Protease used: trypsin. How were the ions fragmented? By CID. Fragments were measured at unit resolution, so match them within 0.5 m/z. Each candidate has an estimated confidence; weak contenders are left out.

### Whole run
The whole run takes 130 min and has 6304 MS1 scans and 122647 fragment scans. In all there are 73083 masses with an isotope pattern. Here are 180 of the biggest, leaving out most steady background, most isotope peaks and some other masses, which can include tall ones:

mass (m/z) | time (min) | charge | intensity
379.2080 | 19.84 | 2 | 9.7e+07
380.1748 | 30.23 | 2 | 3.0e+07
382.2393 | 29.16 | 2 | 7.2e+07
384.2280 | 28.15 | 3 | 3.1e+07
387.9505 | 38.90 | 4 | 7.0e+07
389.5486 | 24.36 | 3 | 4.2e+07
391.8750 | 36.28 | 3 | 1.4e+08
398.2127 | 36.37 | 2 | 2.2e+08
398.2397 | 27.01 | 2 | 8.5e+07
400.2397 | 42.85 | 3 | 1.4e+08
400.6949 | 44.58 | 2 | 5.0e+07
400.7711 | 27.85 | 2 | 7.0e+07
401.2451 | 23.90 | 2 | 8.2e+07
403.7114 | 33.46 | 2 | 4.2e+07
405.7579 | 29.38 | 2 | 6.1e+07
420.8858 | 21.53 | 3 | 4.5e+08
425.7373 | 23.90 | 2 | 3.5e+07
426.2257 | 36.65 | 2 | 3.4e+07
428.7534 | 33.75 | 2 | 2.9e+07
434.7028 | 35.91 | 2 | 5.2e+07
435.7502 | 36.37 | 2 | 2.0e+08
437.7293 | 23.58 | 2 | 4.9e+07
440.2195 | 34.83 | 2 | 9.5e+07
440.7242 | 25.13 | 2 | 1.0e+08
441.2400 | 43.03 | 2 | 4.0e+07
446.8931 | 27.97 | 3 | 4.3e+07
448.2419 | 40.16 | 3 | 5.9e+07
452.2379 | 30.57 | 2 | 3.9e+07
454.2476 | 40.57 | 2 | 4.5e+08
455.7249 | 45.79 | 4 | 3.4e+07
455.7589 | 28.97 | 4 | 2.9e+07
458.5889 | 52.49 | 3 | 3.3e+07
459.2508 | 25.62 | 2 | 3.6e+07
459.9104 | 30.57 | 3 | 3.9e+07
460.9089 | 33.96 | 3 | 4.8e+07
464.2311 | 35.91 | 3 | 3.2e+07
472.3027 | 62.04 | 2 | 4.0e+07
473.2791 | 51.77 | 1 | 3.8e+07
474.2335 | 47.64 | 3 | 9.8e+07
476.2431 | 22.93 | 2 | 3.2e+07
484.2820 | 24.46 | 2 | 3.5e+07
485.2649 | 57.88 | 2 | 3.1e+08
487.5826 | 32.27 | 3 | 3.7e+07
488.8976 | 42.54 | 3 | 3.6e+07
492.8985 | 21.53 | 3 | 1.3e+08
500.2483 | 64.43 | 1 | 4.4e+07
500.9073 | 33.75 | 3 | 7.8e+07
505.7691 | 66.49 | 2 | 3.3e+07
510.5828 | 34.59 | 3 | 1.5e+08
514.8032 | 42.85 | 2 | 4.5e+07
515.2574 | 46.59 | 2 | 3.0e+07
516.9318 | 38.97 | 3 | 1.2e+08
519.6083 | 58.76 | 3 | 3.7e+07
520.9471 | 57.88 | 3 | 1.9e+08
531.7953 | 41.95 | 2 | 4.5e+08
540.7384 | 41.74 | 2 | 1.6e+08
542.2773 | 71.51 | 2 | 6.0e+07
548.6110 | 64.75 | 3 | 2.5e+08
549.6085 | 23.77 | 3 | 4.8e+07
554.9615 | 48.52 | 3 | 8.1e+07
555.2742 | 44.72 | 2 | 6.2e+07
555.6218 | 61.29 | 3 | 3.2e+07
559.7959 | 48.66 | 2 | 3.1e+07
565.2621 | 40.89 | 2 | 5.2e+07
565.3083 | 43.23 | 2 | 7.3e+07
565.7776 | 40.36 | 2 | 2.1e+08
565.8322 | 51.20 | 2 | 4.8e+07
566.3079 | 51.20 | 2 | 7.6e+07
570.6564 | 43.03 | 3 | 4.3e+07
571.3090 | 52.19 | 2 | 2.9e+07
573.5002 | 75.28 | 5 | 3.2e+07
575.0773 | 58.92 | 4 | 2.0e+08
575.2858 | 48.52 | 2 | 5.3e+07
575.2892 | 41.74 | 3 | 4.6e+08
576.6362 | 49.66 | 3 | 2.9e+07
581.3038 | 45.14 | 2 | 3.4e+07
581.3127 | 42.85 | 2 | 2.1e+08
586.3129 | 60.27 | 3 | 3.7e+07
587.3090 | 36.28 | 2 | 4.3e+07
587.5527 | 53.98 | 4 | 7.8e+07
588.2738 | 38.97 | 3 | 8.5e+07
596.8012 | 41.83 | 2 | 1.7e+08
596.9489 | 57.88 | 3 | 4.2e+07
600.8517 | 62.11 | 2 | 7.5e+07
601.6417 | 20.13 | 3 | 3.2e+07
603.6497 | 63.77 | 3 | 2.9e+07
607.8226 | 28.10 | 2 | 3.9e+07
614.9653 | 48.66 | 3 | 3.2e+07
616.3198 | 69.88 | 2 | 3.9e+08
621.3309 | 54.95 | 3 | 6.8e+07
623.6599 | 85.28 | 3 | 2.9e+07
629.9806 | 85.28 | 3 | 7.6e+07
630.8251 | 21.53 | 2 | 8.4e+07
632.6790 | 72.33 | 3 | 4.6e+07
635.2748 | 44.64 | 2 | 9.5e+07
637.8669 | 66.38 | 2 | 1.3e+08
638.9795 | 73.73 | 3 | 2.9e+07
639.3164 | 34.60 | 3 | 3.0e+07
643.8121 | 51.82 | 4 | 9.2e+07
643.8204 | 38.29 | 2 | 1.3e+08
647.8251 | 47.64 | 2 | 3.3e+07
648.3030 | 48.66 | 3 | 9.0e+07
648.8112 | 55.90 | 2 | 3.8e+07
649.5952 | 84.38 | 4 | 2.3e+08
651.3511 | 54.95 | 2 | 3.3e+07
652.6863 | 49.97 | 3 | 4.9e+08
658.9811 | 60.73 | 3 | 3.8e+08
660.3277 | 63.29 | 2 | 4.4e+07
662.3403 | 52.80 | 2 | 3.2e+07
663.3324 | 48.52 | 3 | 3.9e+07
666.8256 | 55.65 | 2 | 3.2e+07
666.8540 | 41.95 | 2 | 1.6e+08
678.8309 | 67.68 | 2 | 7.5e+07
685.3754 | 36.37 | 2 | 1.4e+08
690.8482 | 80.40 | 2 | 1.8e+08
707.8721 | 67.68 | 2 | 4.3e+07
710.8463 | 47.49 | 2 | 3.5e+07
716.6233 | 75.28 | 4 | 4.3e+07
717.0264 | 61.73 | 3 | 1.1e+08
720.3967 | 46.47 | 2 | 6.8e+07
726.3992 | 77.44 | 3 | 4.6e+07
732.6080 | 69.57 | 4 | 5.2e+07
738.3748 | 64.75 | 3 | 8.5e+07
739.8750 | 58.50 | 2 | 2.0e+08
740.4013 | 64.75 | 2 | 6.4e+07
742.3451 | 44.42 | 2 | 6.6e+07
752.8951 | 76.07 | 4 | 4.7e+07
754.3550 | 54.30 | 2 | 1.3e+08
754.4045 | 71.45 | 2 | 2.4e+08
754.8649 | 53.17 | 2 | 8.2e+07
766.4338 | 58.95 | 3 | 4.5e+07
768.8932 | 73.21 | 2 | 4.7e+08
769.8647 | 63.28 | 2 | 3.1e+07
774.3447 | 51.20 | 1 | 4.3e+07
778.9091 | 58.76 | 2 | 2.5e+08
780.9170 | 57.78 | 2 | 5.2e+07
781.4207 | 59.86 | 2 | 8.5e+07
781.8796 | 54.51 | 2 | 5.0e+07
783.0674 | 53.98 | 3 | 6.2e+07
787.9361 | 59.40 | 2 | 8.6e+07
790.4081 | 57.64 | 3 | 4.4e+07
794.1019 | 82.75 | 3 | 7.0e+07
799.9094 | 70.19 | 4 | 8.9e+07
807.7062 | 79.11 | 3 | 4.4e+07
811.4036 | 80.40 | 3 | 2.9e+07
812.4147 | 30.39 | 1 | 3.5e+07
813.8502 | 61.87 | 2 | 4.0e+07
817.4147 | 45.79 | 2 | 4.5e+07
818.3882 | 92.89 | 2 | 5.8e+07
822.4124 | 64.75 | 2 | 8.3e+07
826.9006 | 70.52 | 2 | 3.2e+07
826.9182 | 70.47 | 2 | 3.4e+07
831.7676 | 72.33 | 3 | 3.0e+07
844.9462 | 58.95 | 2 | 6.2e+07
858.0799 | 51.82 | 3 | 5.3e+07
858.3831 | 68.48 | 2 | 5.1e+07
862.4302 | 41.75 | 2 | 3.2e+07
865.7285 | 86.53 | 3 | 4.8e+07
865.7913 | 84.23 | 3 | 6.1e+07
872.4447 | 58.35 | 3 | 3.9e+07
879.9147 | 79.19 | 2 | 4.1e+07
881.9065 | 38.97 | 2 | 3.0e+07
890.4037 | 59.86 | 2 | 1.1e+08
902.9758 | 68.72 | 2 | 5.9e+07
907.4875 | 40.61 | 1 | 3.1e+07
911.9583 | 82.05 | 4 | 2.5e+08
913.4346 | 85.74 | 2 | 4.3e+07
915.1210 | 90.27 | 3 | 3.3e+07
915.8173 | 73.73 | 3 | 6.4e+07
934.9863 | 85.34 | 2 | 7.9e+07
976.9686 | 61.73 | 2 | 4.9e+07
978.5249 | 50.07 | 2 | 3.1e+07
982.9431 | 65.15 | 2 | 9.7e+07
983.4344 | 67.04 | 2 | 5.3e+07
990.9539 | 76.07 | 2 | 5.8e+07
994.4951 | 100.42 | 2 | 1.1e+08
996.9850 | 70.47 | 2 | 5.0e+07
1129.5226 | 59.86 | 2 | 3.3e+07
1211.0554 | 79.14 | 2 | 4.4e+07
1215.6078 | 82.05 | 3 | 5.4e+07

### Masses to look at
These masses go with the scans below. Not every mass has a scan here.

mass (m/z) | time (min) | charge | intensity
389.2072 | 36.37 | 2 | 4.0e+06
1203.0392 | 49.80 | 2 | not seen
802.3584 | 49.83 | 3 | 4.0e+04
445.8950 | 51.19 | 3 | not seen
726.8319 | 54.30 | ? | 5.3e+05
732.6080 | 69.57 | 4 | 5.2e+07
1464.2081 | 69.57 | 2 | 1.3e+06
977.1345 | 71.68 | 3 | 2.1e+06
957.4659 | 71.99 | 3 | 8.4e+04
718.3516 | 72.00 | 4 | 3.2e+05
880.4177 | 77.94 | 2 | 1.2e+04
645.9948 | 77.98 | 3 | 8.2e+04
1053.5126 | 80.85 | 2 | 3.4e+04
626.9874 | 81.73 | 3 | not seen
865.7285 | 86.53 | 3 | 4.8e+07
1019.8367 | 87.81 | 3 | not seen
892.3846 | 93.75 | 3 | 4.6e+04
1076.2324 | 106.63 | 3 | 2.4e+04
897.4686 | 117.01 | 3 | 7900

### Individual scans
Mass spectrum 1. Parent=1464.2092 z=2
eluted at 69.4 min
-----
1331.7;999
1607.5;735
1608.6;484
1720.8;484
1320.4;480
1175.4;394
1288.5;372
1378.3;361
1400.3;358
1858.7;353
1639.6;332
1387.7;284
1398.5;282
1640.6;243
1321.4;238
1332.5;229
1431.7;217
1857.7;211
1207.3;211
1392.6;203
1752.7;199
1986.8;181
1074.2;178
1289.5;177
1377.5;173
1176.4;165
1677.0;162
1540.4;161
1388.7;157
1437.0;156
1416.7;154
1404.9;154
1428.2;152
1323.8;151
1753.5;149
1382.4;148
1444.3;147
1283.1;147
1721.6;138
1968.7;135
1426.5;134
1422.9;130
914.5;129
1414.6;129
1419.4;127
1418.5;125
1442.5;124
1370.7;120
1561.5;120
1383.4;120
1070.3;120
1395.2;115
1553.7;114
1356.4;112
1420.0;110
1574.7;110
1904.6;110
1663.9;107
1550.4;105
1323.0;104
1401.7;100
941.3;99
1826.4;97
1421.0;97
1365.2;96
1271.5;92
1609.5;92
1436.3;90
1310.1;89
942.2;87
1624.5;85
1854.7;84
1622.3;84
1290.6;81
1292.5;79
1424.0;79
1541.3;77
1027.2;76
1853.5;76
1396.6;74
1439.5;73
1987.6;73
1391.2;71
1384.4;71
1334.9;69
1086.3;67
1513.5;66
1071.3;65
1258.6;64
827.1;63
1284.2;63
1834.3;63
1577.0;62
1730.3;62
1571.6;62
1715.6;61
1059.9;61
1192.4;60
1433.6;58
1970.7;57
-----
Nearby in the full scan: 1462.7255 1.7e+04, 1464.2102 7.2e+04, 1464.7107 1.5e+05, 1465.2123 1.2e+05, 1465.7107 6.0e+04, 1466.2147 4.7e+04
Candidate sequences:
  AGHPFMWNEHLGYVLTC[Carbamidomethyl]PSNLGTGLR (confidence 0.99)
Fragment ions:
1331.7,y23++
1607.5,y15
1608.6,y15 isotope
1720.8,y16
1320.4,b11
1175.4,y11
1288.5,y12
1400.3,y24++
1639.6,b14
1387.7,y13
1640.6,b14 isotope
1321.4,b11 isotope
1857.7,y17
1207.3,b10
1752.7,b15
1986.8,y18
1074.2,y10
1289.5,y12 isotope
1377.5,b12
1176.4,y11 isotope
1540.4,b13
1388.7,y13 isotope
1753.5,b15 isotope
1283.1,y22++ or b23-H2O++
1721.6,y16 isotope
1070.3,b9
941.3,b8
1271.5,y12-NH3
1292.5,a11
1541.3,b13 isotope
1987.6,y18 isotope
1071.3,b9 isotope
827.1,b7

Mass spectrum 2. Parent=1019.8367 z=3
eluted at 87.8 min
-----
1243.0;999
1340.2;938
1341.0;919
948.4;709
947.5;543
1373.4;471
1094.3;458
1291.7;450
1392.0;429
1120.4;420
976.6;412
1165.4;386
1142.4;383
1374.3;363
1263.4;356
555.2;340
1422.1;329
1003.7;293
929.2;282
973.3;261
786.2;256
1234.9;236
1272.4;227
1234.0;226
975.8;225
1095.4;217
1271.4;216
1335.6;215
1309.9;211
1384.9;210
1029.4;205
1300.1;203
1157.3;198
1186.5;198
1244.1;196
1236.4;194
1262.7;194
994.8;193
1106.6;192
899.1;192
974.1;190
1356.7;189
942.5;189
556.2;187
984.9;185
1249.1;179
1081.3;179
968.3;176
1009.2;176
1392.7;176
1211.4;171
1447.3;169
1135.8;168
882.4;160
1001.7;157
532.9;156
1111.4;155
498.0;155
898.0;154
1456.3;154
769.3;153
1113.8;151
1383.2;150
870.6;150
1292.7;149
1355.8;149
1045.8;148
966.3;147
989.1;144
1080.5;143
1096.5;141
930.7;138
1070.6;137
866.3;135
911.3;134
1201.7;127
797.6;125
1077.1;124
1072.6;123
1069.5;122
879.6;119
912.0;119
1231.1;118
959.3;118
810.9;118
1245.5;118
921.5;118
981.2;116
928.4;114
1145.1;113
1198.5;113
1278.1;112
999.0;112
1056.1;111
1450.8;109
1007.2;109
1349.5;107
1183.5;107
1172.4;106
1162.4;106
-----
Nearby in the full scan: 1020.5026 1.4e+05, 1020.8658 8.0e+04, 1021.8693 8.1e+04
Candidate sequences:
  LAQPVWRPPEFEEELADCTAELGETVK (confidence 0.99)
Fragment ions:
948.4,b8
947.5,y9
1373.4,y24++
1291.7,b23++
1165.4,y11
1142.4,b20++
1263.4,b22++
1236.4,y12
1106.6,b19++
942.5,y17++
1456.3,b26++
1450.8,b12
1007.2,y18++
1349.5,y13

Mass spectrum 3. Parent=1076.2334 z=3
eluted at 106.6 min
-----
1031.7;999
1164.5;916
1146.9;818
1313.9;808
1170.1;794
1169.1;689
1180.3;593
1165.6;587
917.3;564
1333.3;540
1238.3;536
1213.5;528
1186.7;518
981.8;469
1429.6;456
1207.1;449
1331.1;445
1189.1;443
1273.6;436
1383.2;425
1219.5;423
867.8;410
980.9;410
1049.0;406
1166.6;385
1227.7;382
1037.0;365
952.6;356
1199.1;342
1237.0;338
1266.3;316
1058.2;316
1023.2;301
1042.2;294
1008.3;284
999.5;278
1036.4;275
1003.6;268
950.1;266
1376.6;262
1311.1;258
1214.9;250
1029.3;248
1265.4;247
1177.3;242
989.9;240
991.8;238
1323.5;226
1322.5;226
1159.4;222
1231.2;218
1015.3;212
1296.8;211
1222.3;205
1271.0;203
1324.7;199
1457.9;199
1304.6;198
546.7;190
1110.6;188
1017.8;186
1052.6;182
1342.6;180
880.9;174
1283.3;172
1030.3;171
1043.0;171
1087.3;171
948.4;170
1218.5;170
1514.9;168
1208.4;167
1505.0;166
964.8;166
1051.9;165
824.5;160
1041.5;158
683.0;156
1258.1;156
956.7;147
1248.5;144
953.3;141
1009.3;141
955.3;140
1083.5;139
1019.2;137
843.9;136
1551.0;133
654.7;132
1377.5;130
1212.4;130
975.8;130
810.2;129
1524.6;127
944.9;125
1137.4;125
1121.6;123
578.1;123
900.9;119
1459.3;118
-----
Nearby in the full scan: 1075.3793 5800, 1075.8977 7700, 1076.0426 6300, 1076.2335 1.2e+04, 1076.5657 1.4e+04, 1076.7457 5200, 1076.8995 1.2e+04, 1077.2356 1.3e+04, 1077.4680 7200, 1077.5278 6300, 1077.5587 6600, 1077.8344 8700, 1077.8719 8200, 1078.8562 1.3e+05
Candidate sequences:
  SIEVLKEYDVMLLAEVAGTPPFEITWFK with an M+1 precursor (confidence 0.75)
  another sequence or form (confidence 0.25)
Fragment ions:
1031.7,b19++
1164.5,y9
1165.6,y9 isotope
917.3,b16++
867.8,b15++
980.9,b18++
952.6,b17++
1323.5,b24++
1342.6,y23++

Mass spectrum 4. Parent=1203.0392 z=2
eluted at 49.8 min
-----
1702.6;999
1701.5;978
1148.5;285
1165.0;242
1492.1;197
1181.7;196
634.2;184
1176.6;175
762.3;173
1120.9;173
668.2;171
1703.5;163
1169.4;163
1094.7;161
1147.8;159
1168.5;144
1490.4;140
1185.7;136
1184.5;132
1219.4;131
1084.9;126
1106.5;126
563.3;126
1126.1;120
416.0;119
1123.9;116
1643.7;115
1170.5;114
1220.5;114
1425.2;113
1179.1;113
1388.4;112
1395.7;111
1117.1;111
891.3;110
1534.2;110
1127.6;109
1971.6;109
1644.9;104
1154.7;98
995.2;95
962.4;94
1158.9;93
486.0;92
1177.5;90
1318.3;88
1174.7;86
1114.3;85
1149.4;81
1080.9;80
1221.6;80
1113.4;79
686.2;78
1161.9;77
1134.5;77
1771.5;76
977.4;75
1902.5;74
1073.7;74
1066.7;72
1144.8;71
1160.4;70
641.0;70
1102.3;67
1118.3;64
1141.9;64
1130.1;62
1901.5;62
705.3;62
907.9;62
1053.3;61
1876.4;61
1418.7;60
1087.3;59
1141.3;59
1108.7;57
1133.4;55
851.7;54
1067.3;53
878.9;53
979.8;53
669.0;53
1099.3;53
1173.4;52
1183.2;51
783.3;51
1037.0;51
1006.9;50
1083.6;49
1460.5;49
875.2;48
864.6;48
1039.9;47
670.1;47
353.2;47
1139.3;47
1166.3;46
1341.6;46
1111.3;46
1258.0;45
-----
Candidate sequences:
  SEEASSLPNGDVAGEAEGAAEGTEK (confidence 0.99)
Fragment ions:
1702.6,y18 isotope
1701.5,y18
1148.5,y12
634.2,y6
762.3,y8
1169.4,b12-NH3
1168.5,b12-H2O
1490.4,y16
1219.4,y13
563.3,y5
1643.7,b17
1170.5,b12-NH3 isotope
1220.5,y13 isotope
891.3,y9
1971.6,b21
962.4,y10
486.0,b5-H2O
1318.3,y14
1149.4,y12 isotope
686.2,b7-H2O
1771.5,b19
705.3,y7
907.9,y19++
1087.3,b11
783.3,b8-H2O

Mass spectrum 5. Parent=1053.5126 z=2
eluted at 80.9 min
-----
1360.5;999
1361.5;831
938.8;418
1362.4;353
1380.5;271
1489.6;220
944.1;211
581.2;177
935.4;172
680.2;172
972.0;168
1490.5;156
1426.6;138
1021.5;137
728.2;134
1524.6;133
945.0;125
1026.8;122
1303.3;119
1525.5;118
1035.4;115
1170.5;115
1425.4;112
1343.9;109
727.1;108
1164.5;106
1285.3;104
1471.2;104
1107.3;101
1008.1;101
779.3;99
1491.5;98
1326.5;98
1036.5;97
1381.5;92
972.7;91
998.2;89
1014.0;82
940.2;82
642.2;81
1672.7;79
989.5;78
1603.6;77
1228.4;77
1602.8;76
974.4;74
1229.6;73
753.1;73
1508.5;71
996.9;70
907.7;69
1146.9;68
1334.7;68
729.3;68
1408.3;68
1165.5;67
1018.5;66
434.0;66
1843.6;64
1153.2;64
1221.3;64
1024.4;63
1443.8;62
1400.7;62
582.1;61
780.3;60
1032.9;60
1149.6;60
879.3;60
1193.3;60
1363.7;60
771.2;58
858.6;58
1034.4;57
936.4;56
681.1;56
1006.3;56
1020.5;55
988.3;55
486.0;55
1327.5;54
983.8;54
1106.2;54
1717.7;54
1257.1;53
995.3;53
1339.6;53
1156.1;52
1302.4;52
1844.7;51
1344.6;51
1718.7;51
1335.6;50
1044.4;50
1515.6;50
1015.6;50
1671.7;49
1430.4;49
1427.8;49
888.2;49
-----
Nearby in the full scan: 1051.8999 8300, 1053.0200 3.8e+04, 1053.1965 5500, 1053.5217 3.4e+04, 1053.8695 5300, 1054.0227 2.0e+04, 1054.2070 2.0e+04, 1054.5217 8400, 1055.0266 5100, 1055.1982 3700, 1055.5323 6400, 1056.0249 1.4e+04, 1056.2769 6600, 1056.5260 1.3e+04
Candidate sequences:
  GMSLNLEPDN[Deamidated]VGVVVFGN[Deamidated]DK (confidence 0.40)
  GMSLNLEPDNVGVVVFGN[Deamidated]DK with an M+1 precursor (confidence 0.35)
  another sequence or form (confidence 0.25)
A deamidated peptide is hard to tell from a heavier isotope of the unmodified one.
Fragment ions, taking the likeliest candidate:
581.2,y5
935.4,y9
680.2,y6
1426.6,b14
728.2,b7-NH3
727.1,b7-H2O
779.3,y7
940.2,b9-NH3
1672.7,b16
1228.4,b12
1508.5,b15-NH3
729.3,b7-NH3 isotope
434.0,y4
582.1,y5 isotope
780.3,y7 isotope
1149.6,y11
1034.4,y10
936.4,y9 isotope
681.1,y6 isotope
486.0,b5-NH3
1717.7,y16
1344.6,y13-NH3
1718.7,y16 isotope

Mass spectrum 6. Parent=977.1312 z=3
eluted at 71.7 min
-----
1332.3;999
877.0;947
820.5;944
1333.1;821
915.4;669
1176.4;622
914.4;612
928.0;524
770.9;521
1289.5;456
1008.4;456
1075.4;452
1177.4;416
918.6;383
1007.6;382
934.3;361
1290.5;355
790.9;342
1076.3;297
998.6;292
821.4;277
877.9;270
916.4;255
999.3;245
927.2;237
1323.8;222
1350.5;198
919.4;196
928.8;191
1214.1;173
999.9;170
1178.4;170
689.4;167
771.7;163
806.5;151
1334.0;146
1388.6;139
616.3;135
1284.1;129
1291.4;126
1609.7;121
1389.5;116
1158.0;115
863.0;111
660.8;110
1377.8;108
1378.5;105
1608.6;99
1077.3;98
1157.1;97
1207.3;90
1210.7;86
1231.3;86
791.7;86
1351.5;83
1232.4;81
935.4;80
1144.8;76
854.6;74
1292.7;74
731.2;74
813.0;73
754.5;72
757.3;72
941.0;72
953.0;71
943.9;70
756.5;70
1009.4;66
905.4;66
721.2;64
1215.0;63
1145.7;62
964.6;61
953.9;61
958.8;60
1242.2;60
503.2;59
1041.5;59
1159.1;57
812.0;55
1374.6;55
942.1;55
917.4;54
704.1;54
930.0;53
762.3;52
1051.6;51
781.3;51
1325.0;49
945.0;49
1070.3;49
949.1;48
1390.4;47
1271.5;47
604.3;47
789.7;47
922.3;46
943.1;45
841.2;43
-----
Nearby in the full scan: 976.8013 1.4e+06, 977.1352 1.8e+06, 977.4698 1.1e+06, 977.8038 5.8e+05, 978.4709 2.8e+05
Candidate sequences:
  AGHPFMWNEHLGYVLTC[Carbamidomethyl]PSN[Deamidated]LGTGLR with an M+1 precursor (confidence 0.65)
  another sequence or form (confidence 0.35)
Fragment ions:
1332.3,y23++
877.0,b15++
820.5,b14++
915.4,y9
1176.4,y11
770.9,b13++
1289.5,y12
1075.4,y10
1177.4,y11 isotope
918.6,b16-H2O++ or b25+++
1007.6,b17++
934.3,y24+++
1290.5,y12 isotope
1076.3,y10 isotope
916.4,y9 isotope
927.2,b16++
1214.1,b21++
689.4,b12++
1388.6,y13
616.3,y6
1609.7,y15 isotope
1389.5,y13 isotope
660.8,b11++
1377.8,b25++
1608.6,y15
1157.1,b20++
1207.3,b10
731.2,y7
1242.2,b22++
503.2,y5
1051.6,y19++
1070.3,b9
1271.5,y12-H2O
604.3,b10++

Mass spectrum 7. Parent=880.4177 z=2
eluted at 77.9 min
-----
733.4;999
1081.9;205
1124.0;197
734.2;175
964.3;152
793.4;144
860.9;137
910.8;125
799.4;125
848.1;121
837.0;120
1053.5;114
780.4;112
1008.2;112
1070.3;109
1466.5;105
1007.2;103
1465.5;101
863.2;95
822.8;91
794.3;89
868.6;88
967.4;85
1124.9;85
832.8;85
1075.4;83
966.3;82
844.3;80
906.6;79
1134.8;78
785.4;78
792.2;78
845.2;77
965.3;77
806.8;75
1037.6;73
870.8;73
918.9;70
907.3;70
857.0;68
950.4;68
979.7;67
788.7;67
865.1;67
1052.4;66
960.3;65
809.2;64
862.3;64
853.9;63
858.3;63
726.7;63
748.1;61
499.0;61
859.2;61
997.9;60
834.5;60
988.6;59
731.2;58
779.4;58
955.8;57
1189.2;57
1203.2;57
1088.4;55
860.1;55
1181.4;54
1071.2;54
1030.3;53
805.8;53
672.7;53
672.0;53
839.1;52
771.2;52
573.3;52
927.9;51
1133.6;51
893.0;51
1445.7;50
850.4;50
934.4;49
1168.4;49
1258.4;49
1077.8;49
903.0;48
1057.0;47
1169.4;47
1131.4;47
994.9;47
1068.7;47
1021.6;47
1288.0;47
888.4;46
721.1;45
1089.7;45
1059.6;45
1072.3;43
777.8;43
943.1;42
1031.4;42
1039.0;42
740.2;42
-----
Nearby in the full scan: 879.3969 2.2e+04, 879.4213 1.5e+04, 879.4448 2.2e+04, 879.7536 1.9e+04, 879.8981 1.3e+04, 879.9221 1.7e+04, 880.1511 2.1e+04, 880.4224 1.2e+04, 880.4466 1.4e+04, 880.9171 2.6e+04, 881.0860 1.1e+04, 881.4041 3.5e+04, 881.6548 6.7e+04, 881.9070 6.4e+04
Candidate sequences:
  FFPEAFDYAELDPAK (confidence 0.98)
Fragment ions:
733.4,y13++
1070.3,b9-H2O
1466.5,y13 isotope
1465.5,y13
906.6,y8
1088.4,b9
1071.2,b9-H2O isotope
1445.7,b12
1021.6,y9
888.4,y8-H2O

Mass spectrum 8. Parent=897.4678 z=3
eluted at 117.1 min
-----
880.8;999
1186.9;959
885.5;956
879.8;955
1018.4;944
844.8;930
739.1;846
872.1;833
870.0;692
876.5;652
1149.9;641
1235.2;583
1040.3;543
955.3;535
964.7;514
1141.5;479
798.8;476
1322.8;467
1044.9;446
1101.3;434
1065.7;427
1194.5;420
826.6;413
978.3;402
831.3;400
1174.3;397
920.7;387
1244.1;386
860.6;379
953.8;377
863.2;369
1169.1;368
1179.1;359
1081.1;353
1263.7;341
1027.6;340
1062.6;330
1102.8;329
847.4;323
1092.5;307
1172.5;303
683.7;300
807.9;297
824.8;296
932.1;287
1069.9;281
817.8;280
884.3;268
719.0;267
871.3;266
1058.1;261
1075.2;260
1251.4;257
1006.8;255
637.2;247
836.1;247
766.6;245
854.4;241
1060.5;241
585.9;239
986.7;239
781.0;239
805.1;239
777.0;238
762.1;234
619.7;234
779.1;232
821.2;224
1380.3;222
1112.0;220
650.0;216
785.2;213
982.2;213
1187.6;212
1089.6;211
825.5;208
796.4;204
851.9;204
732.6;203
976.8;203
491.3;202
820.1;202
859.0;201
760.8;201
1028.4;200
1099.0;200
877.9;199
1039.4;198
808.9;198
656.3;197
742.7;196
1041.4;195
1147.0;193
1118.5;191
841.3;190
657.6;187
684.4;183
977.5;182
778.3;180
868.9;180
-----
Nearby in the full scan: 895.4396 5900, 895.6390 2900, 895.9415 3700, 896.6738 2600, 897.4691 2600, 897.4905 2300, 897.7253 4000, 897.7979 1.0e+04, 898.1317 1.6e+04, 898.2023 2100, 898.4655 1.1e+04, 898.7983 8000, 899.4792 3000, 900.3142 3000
Candidate sequences:
  ISHTDLVIGCLVDLATGLMTFTANGK (confidence 0.98)
Fragment ions:
1101.3,b21++
826.6,y16++ or b16++
1244.1,b24++
1027.6,b20++
637.2,y6
877.9,y17++
1039.4,y10 or b10

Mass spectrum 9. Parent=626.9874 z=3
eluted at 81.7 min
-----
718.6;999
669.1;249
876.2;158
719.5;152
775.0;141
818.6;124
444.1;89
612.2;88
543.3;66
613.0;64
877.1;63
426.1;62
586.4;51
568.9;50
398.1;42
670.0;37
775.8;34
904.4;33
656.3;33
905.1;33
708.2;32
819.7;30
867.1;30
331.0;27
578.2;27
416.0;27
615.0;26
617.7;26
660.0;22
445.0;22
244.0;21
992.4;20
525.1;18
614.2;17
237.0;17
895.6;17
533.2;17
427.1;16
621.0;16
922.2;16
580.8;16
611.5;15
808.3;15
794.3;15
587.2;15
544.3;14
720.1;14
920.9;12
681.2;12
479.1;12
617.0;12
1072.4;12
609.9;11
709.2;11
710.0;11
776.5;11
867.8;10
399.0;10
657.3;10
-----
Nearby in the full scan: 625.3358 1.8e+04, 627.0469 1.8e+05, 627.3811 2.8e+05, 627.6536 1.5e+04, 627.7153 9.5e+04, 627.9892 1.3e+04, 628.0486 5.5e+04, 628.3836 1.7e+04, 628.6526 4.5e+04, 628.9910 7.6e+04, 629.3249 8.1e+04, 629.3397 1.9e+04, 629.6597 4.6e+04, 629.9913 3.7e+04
Candidate sequences:
  HGYPLILYDVFPDVCK (confidence 0.75)
  another sequence or form (confidence 0.25)
Fragment ions:
586.4,b10++
656.3,y11++
867.1,b15++
660.0,b11++

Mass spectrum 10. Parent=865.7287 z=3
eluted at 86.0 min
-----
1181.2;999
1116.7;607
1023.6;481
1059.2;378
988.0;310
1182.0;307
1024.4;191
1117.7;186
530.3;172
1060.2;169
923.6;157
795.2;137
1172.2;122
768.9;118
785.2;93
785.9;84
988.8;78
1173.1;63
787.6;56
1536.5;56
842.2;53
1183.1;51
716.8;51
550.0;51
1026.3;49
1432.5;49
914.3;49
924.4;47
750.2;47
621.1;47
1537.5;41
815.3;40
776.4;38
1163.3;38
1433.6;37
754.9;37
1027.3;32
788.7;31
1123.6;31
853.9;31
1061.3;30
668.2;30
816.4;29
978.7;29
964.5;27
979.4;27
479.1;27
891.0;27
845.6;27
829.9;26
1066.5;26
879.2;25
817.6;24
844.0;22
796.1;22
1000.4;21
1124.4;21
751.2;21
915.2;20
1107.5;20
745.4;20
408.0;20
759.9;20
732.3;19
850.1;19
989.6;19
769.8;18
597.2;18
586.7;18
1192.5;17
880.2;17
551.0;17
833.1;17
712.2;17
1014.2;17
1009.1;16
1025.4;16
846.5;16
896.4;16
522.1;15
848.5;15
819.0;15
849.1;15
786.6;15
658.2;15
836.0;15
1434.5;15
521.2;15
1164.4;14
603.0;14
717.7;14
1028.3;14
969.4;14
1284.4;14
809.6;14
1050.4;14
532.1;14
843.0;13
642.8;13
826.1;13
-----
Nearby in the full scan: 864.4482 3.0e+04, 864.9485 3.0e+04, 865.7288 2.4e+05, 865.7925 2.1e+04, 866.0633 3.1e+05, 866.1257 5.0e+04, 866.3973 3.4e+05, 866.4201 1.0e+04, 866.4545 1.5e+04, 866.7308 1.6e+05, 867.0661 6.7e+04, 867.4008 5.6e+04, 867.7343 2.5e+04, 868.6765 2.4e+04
Candidate sequences:
  AYEDAAEEFHPYIPFFATFDSK (confidence 0.99)
Fragment ions:
1181.2,y20++ or b20++
1116.7,y19++
1023.6,y17++
1059.2,y9 or y18++
988.0,y16++
530.3,y9++
923.6,y15++
768.9,b13++
785.2,y13++
1536.5,b13
716.8,y12++
550.0,b5
1026.3,b9
1432.5,y12
914.3,y15-H2O++
750.2,b7
621.1,b6
1537.5,b13 isotope
815.3,y7
1163.3,b10
1433.6,y12 isotope
1027.3,b9 isotope
964.5,b16++
879.2,b8
751.2,b7 isotope
408.0,y7++
880.2,b8 isotope
551.0,b5 isotope
1164.4,b10 isotope

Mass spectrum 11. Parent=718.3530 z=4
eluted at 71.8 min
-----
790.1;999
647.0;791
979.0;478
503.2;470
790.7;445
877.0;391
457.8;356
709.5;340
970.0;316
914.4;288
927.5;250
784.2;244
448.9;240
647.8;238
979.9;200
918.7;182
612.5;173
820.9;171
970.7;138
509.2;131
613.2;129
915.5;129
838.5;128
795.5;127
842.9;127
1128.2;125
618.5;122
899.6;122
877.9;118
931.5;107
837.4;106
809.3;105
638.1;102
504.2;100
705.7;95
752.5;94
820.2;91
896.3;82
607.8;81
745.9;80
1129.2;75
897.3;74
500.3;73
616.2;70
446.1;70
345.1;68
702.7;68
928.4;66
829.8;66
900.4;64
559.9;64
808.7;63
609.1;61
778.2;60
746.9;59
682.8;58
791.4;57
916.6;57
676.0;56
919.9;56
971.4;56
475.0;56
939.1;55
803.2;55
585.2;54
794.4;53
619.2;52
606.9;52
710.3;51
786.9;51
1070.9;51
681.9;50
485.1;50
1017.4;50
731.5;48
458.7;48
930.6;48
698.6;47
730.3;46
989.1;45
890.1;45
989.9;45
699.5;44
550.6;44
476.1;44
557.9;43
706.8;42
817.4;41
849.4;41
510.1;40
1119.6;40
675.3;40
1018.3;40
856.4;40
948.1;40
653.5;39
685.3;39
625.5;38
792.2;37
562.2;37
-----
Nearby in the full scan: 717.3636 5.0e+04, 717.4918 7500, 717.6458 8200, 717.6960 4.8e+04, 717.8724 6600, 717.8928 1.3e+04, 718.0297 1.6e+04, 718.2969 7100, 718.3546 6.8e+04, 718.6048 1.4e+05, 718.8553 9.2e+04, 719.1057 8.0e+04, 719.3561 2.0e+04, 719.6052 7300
Candidate sequences:
  AGHPFMWNEHLGYVLTCPSNLGTGLR (confidence 0.99)
Fragment ions:
790.1,b21+++
979.0,b17++
503.2,y5
877.0,b15++
457.8,y9++
970.0,b17-H2O++
914.4,y9
927.5,b16++
918.7,b16-H2O++
509.2,y10++
915.5,y9 isotope
842.9,b23+++
1128.2,b20++
899.6,b25+++
809.3,b7-H2O or b22+++
504.2,y5 isotope
752.5,b20+++
817.4,y8

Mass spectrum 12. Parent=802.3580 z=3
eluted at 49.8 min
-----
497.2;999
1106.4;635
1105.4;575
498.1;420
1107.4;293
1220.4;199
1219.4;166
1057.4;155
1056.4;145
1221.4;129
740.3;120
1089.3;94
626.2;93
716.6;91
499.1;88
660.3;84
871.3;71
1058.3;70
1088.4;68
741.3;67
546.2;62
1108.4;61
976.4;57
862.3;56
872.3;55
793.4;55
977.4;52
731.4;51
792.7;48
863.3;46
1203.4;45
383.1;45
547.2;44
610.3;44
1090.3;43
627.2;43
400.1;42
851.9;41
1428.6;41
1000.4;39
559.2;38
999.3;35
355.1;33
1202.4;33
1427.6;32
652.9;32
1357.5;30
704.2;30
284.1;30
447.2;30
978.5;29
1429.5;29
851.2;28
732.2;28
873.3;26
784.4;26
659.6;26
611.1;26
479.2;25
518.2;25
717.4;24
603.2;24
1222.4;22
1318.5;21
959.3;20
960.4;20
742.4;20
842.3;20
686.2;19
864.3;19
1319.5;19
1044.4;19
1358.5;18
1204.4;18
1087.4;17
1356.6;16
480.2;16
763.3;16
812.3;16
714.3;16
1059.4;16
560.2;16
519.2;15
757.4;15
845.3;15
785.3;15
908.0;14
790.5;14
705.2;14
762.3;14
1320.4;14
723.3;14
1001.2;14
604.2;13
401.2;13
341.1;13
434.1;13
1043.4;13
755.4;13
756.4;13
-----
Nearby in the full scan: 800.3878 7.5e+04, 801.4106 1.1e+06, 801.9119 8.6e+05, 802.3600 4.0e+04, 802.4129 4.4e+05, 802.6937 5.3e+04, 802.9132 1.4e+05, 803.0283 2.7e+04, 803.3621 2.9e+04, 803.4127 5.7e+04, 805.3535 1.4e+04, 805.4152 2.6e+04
Candidate sequences:
  SEEASSLPNGDVAGEAEGAAEGTEK (confidence 0.90)
Fragment ions:
1219.4,y13
1056.4,b23-H2O++
610.3,y13++
704.2,b7
1318.5,y14
1319.5,y14 isotope
705.2,b7 isotope

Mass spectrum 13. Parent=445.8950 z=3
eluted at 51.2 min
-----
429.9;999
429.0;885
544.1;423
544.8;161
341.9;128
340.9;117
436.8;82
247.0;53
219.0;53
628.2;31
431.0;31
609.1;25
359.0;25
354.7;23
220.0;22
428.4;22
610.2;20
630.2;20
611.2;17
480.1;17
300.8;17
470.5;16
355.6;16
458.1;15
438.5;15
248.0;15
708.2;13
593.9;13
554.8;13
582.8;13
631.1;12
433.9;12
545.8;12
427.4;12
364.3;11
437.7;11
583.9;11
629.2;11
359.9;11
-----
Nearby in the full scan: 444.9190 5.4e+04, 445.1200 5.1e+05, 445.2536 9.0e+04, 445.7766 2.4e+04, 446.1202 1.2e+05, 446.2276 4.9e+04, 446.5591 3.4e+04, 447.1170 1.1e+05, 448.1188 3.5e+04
Candidate sequences: unassigned

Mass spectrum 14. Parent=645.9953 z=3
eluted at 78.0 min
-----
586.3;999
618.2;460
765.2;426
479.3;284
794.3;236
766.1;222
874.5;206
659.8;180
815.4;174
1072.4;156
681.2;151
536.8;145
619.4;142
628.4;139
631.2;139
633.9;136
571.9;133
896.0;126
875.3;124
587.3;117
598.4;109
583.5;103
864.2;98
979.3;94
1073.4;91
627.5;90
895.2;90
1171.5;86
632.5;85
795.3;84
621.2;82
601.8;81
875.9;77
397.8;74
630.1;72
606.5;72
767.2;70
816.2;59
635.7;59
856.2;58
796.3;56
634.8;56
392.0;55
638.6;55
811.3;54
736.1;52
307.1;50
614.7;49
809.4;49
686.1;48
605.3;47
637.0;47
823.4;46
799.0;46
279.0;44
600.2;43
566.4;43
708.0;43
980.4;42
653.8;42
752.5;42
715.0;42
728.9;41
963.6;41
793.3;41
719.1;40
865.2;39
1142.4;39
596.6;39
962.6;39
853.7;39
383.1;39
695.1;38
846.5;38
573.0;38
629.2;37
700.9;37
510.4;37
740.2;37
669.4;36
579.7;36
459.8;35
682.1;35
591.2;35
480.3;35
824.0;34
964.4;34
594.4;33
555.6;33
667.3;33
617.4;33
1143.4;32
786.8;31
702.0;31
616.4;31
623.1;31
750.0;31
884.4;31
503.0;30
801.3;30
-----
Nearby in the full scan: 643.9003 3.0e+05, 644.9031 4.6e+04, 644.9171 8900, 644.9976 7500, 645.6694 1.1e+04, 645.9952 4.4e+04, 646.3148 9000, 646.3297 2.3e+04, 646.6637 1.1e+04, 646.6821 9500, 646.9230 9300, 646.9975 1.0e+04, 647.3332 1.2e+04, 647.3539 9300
Candidate sequences:
  HGYPLILYDVFPDVC[Carbamidomethyl]K (confidence 0.99)
Fragment ions:
586.3,b10++
618.2,y5
765.2,y6
479.3,b8++
794.3,b7
766.1,y6 isotope
659.8,b11++
815.4,b14++
1072.4,b9
681.2,b6
536.8,b9++
619.4,y5 isotope
628.4,y10++
571.9,y9++
864.2,y7
979.3,y8
1073.4,b9 isotope
895.2,b15++
1171.5,b10
795.3,b7 isotope
307.1,y2
980.4,y8 isotope
865.2,y7 isotope
1142.4,y9
682.1,b6 isotope
1143.4,y9 isotope

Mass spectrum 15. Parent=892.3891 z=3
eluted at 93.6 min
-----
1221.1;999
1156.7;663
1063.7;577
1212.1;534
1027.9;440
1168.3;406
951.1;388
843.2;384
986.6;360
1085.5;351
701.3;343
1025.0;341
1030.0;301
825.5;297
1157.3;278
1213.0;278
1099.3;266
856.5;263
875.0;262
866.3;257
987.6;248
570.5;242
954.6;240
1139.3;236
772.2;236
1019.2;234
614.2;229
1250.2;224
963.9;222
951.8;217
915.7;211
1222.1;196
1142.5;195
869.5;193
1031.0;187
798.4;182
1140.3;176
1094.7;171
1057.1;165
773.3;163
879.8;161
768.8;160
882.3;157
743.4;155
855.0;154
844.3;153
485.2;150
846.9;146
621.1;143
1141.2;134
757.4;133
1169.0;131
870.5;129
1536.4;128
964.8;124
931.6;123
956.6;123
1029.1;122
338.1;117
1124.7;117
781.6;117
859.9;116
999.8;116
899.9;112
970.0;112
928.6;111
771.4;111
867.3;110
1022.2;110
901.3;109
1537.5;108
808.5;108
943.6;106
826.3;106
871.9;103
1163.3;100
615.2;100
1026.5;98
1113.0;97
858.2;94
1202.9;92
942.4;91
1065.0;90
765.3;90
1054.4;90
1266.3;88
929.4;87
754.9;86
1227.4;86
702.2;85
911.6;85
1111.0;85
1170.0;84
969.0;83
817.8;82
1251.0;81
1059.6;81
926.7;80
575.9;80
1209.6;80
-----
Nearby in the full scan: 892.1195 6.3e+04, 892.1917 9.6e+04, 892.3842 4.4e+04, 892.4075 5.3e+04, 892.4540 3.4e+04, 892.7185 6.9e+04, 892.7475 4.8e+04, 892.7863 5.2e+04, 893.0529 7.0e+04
Against scan 10, the neutral mass is about 79.98 Da heavier. Shared peaks include that scan's b6, b9, b10 and b13++. Shifted by that mass, divided by the ion's charge: scan 10's y13++ to 825.5, y16++ to 1027.9, y17++ to 1063.7, y19++ to 1156.7.
Candidate sequences:
  AYEDAAEEFHPYIPFFATFDS[Phospho]K (confidence 0.50)
  AYEDAAEEFHPYIPFFAT[Phospho]FDSK (confidence 0.20)
  AYEDAAEEFHPY[Phospho]IPFFATFDSK (confidence 0.10)
  another sequence or form (confidence 0.20)
The doubt is over which residue is modified.
Fragment ions, taking the likeliest candidate:
1221.1,y20++
1156.7,y19++
1063.7,y17++
1212.1,y20-H2O++
1027.9,y16++
825.5,y13++
1099.3,y18++
1139.3,y9
1140.3,y9 isotope
768.8,b13++
621.1,b6
859.9,precursor-H3PO4+++
1163.3,b10
1026.5,b9

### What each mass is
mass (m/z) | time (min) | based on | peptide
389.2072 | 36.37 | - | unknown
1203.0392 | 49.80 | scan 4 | SEEASSLPNGDVAGEAEGAAEGTEK
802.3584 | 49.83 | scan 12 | SEEASSLPNGDVAGEAEGAAEGTEK
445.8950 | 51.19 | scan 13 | unknown
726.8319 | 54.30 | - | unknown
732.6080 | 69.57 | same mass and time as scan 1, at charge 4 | AGHPFMWNEHLGYVLTC[Carbamidomethyl]PSNLGTGLR
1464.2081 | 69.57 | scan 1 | AGHPFMWNEHLGYVLTC[Carbamidomethyl]PSNLGTGLR
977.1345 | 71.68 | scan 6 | AGHPFMWNEHLGYVLTC[Carbamidomethyl]PSN[Deamidated]LGTGLR with an M+1 precursor (uncertain)
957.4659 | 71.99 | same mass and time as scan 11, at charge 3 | AGHPFMWNEHLGYVLTCPSNLGTGLR
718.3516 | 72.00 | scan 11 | AGHPFMWNEHLGYVLTCPSNLGTGLR
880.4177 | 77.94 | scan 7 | FFPEAFDYAELDPAK
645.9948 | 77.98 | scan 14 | HGYPLILYDVFPDVC[Carbamidomethyl]K
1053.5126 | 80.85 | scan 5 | GMSLNLEPDN[Deamidated]VGVVVFGN[Deamidated]DK (only a guess)
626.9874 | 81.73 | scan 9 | HGYPLILYDVFPDVCK (uncertain)
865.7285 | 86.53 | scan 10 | AYEDAAEEFHPYIPFFATFDSK
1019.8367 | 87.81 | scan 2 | LAQPVWRPPEFEEELADCTAELGETVK
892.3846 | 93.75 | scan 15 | AYEDAAEEFHPYIPFFATFDS[Phospho]K (uncertain)
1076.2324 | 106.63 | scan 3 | SIEVLKEYDVMLLAEVAGTPPFEITWFK with an M+1 precursor (uncertain)
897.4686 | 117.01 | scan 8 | ISHTDLVIGCLVDLATGLMTFTANGK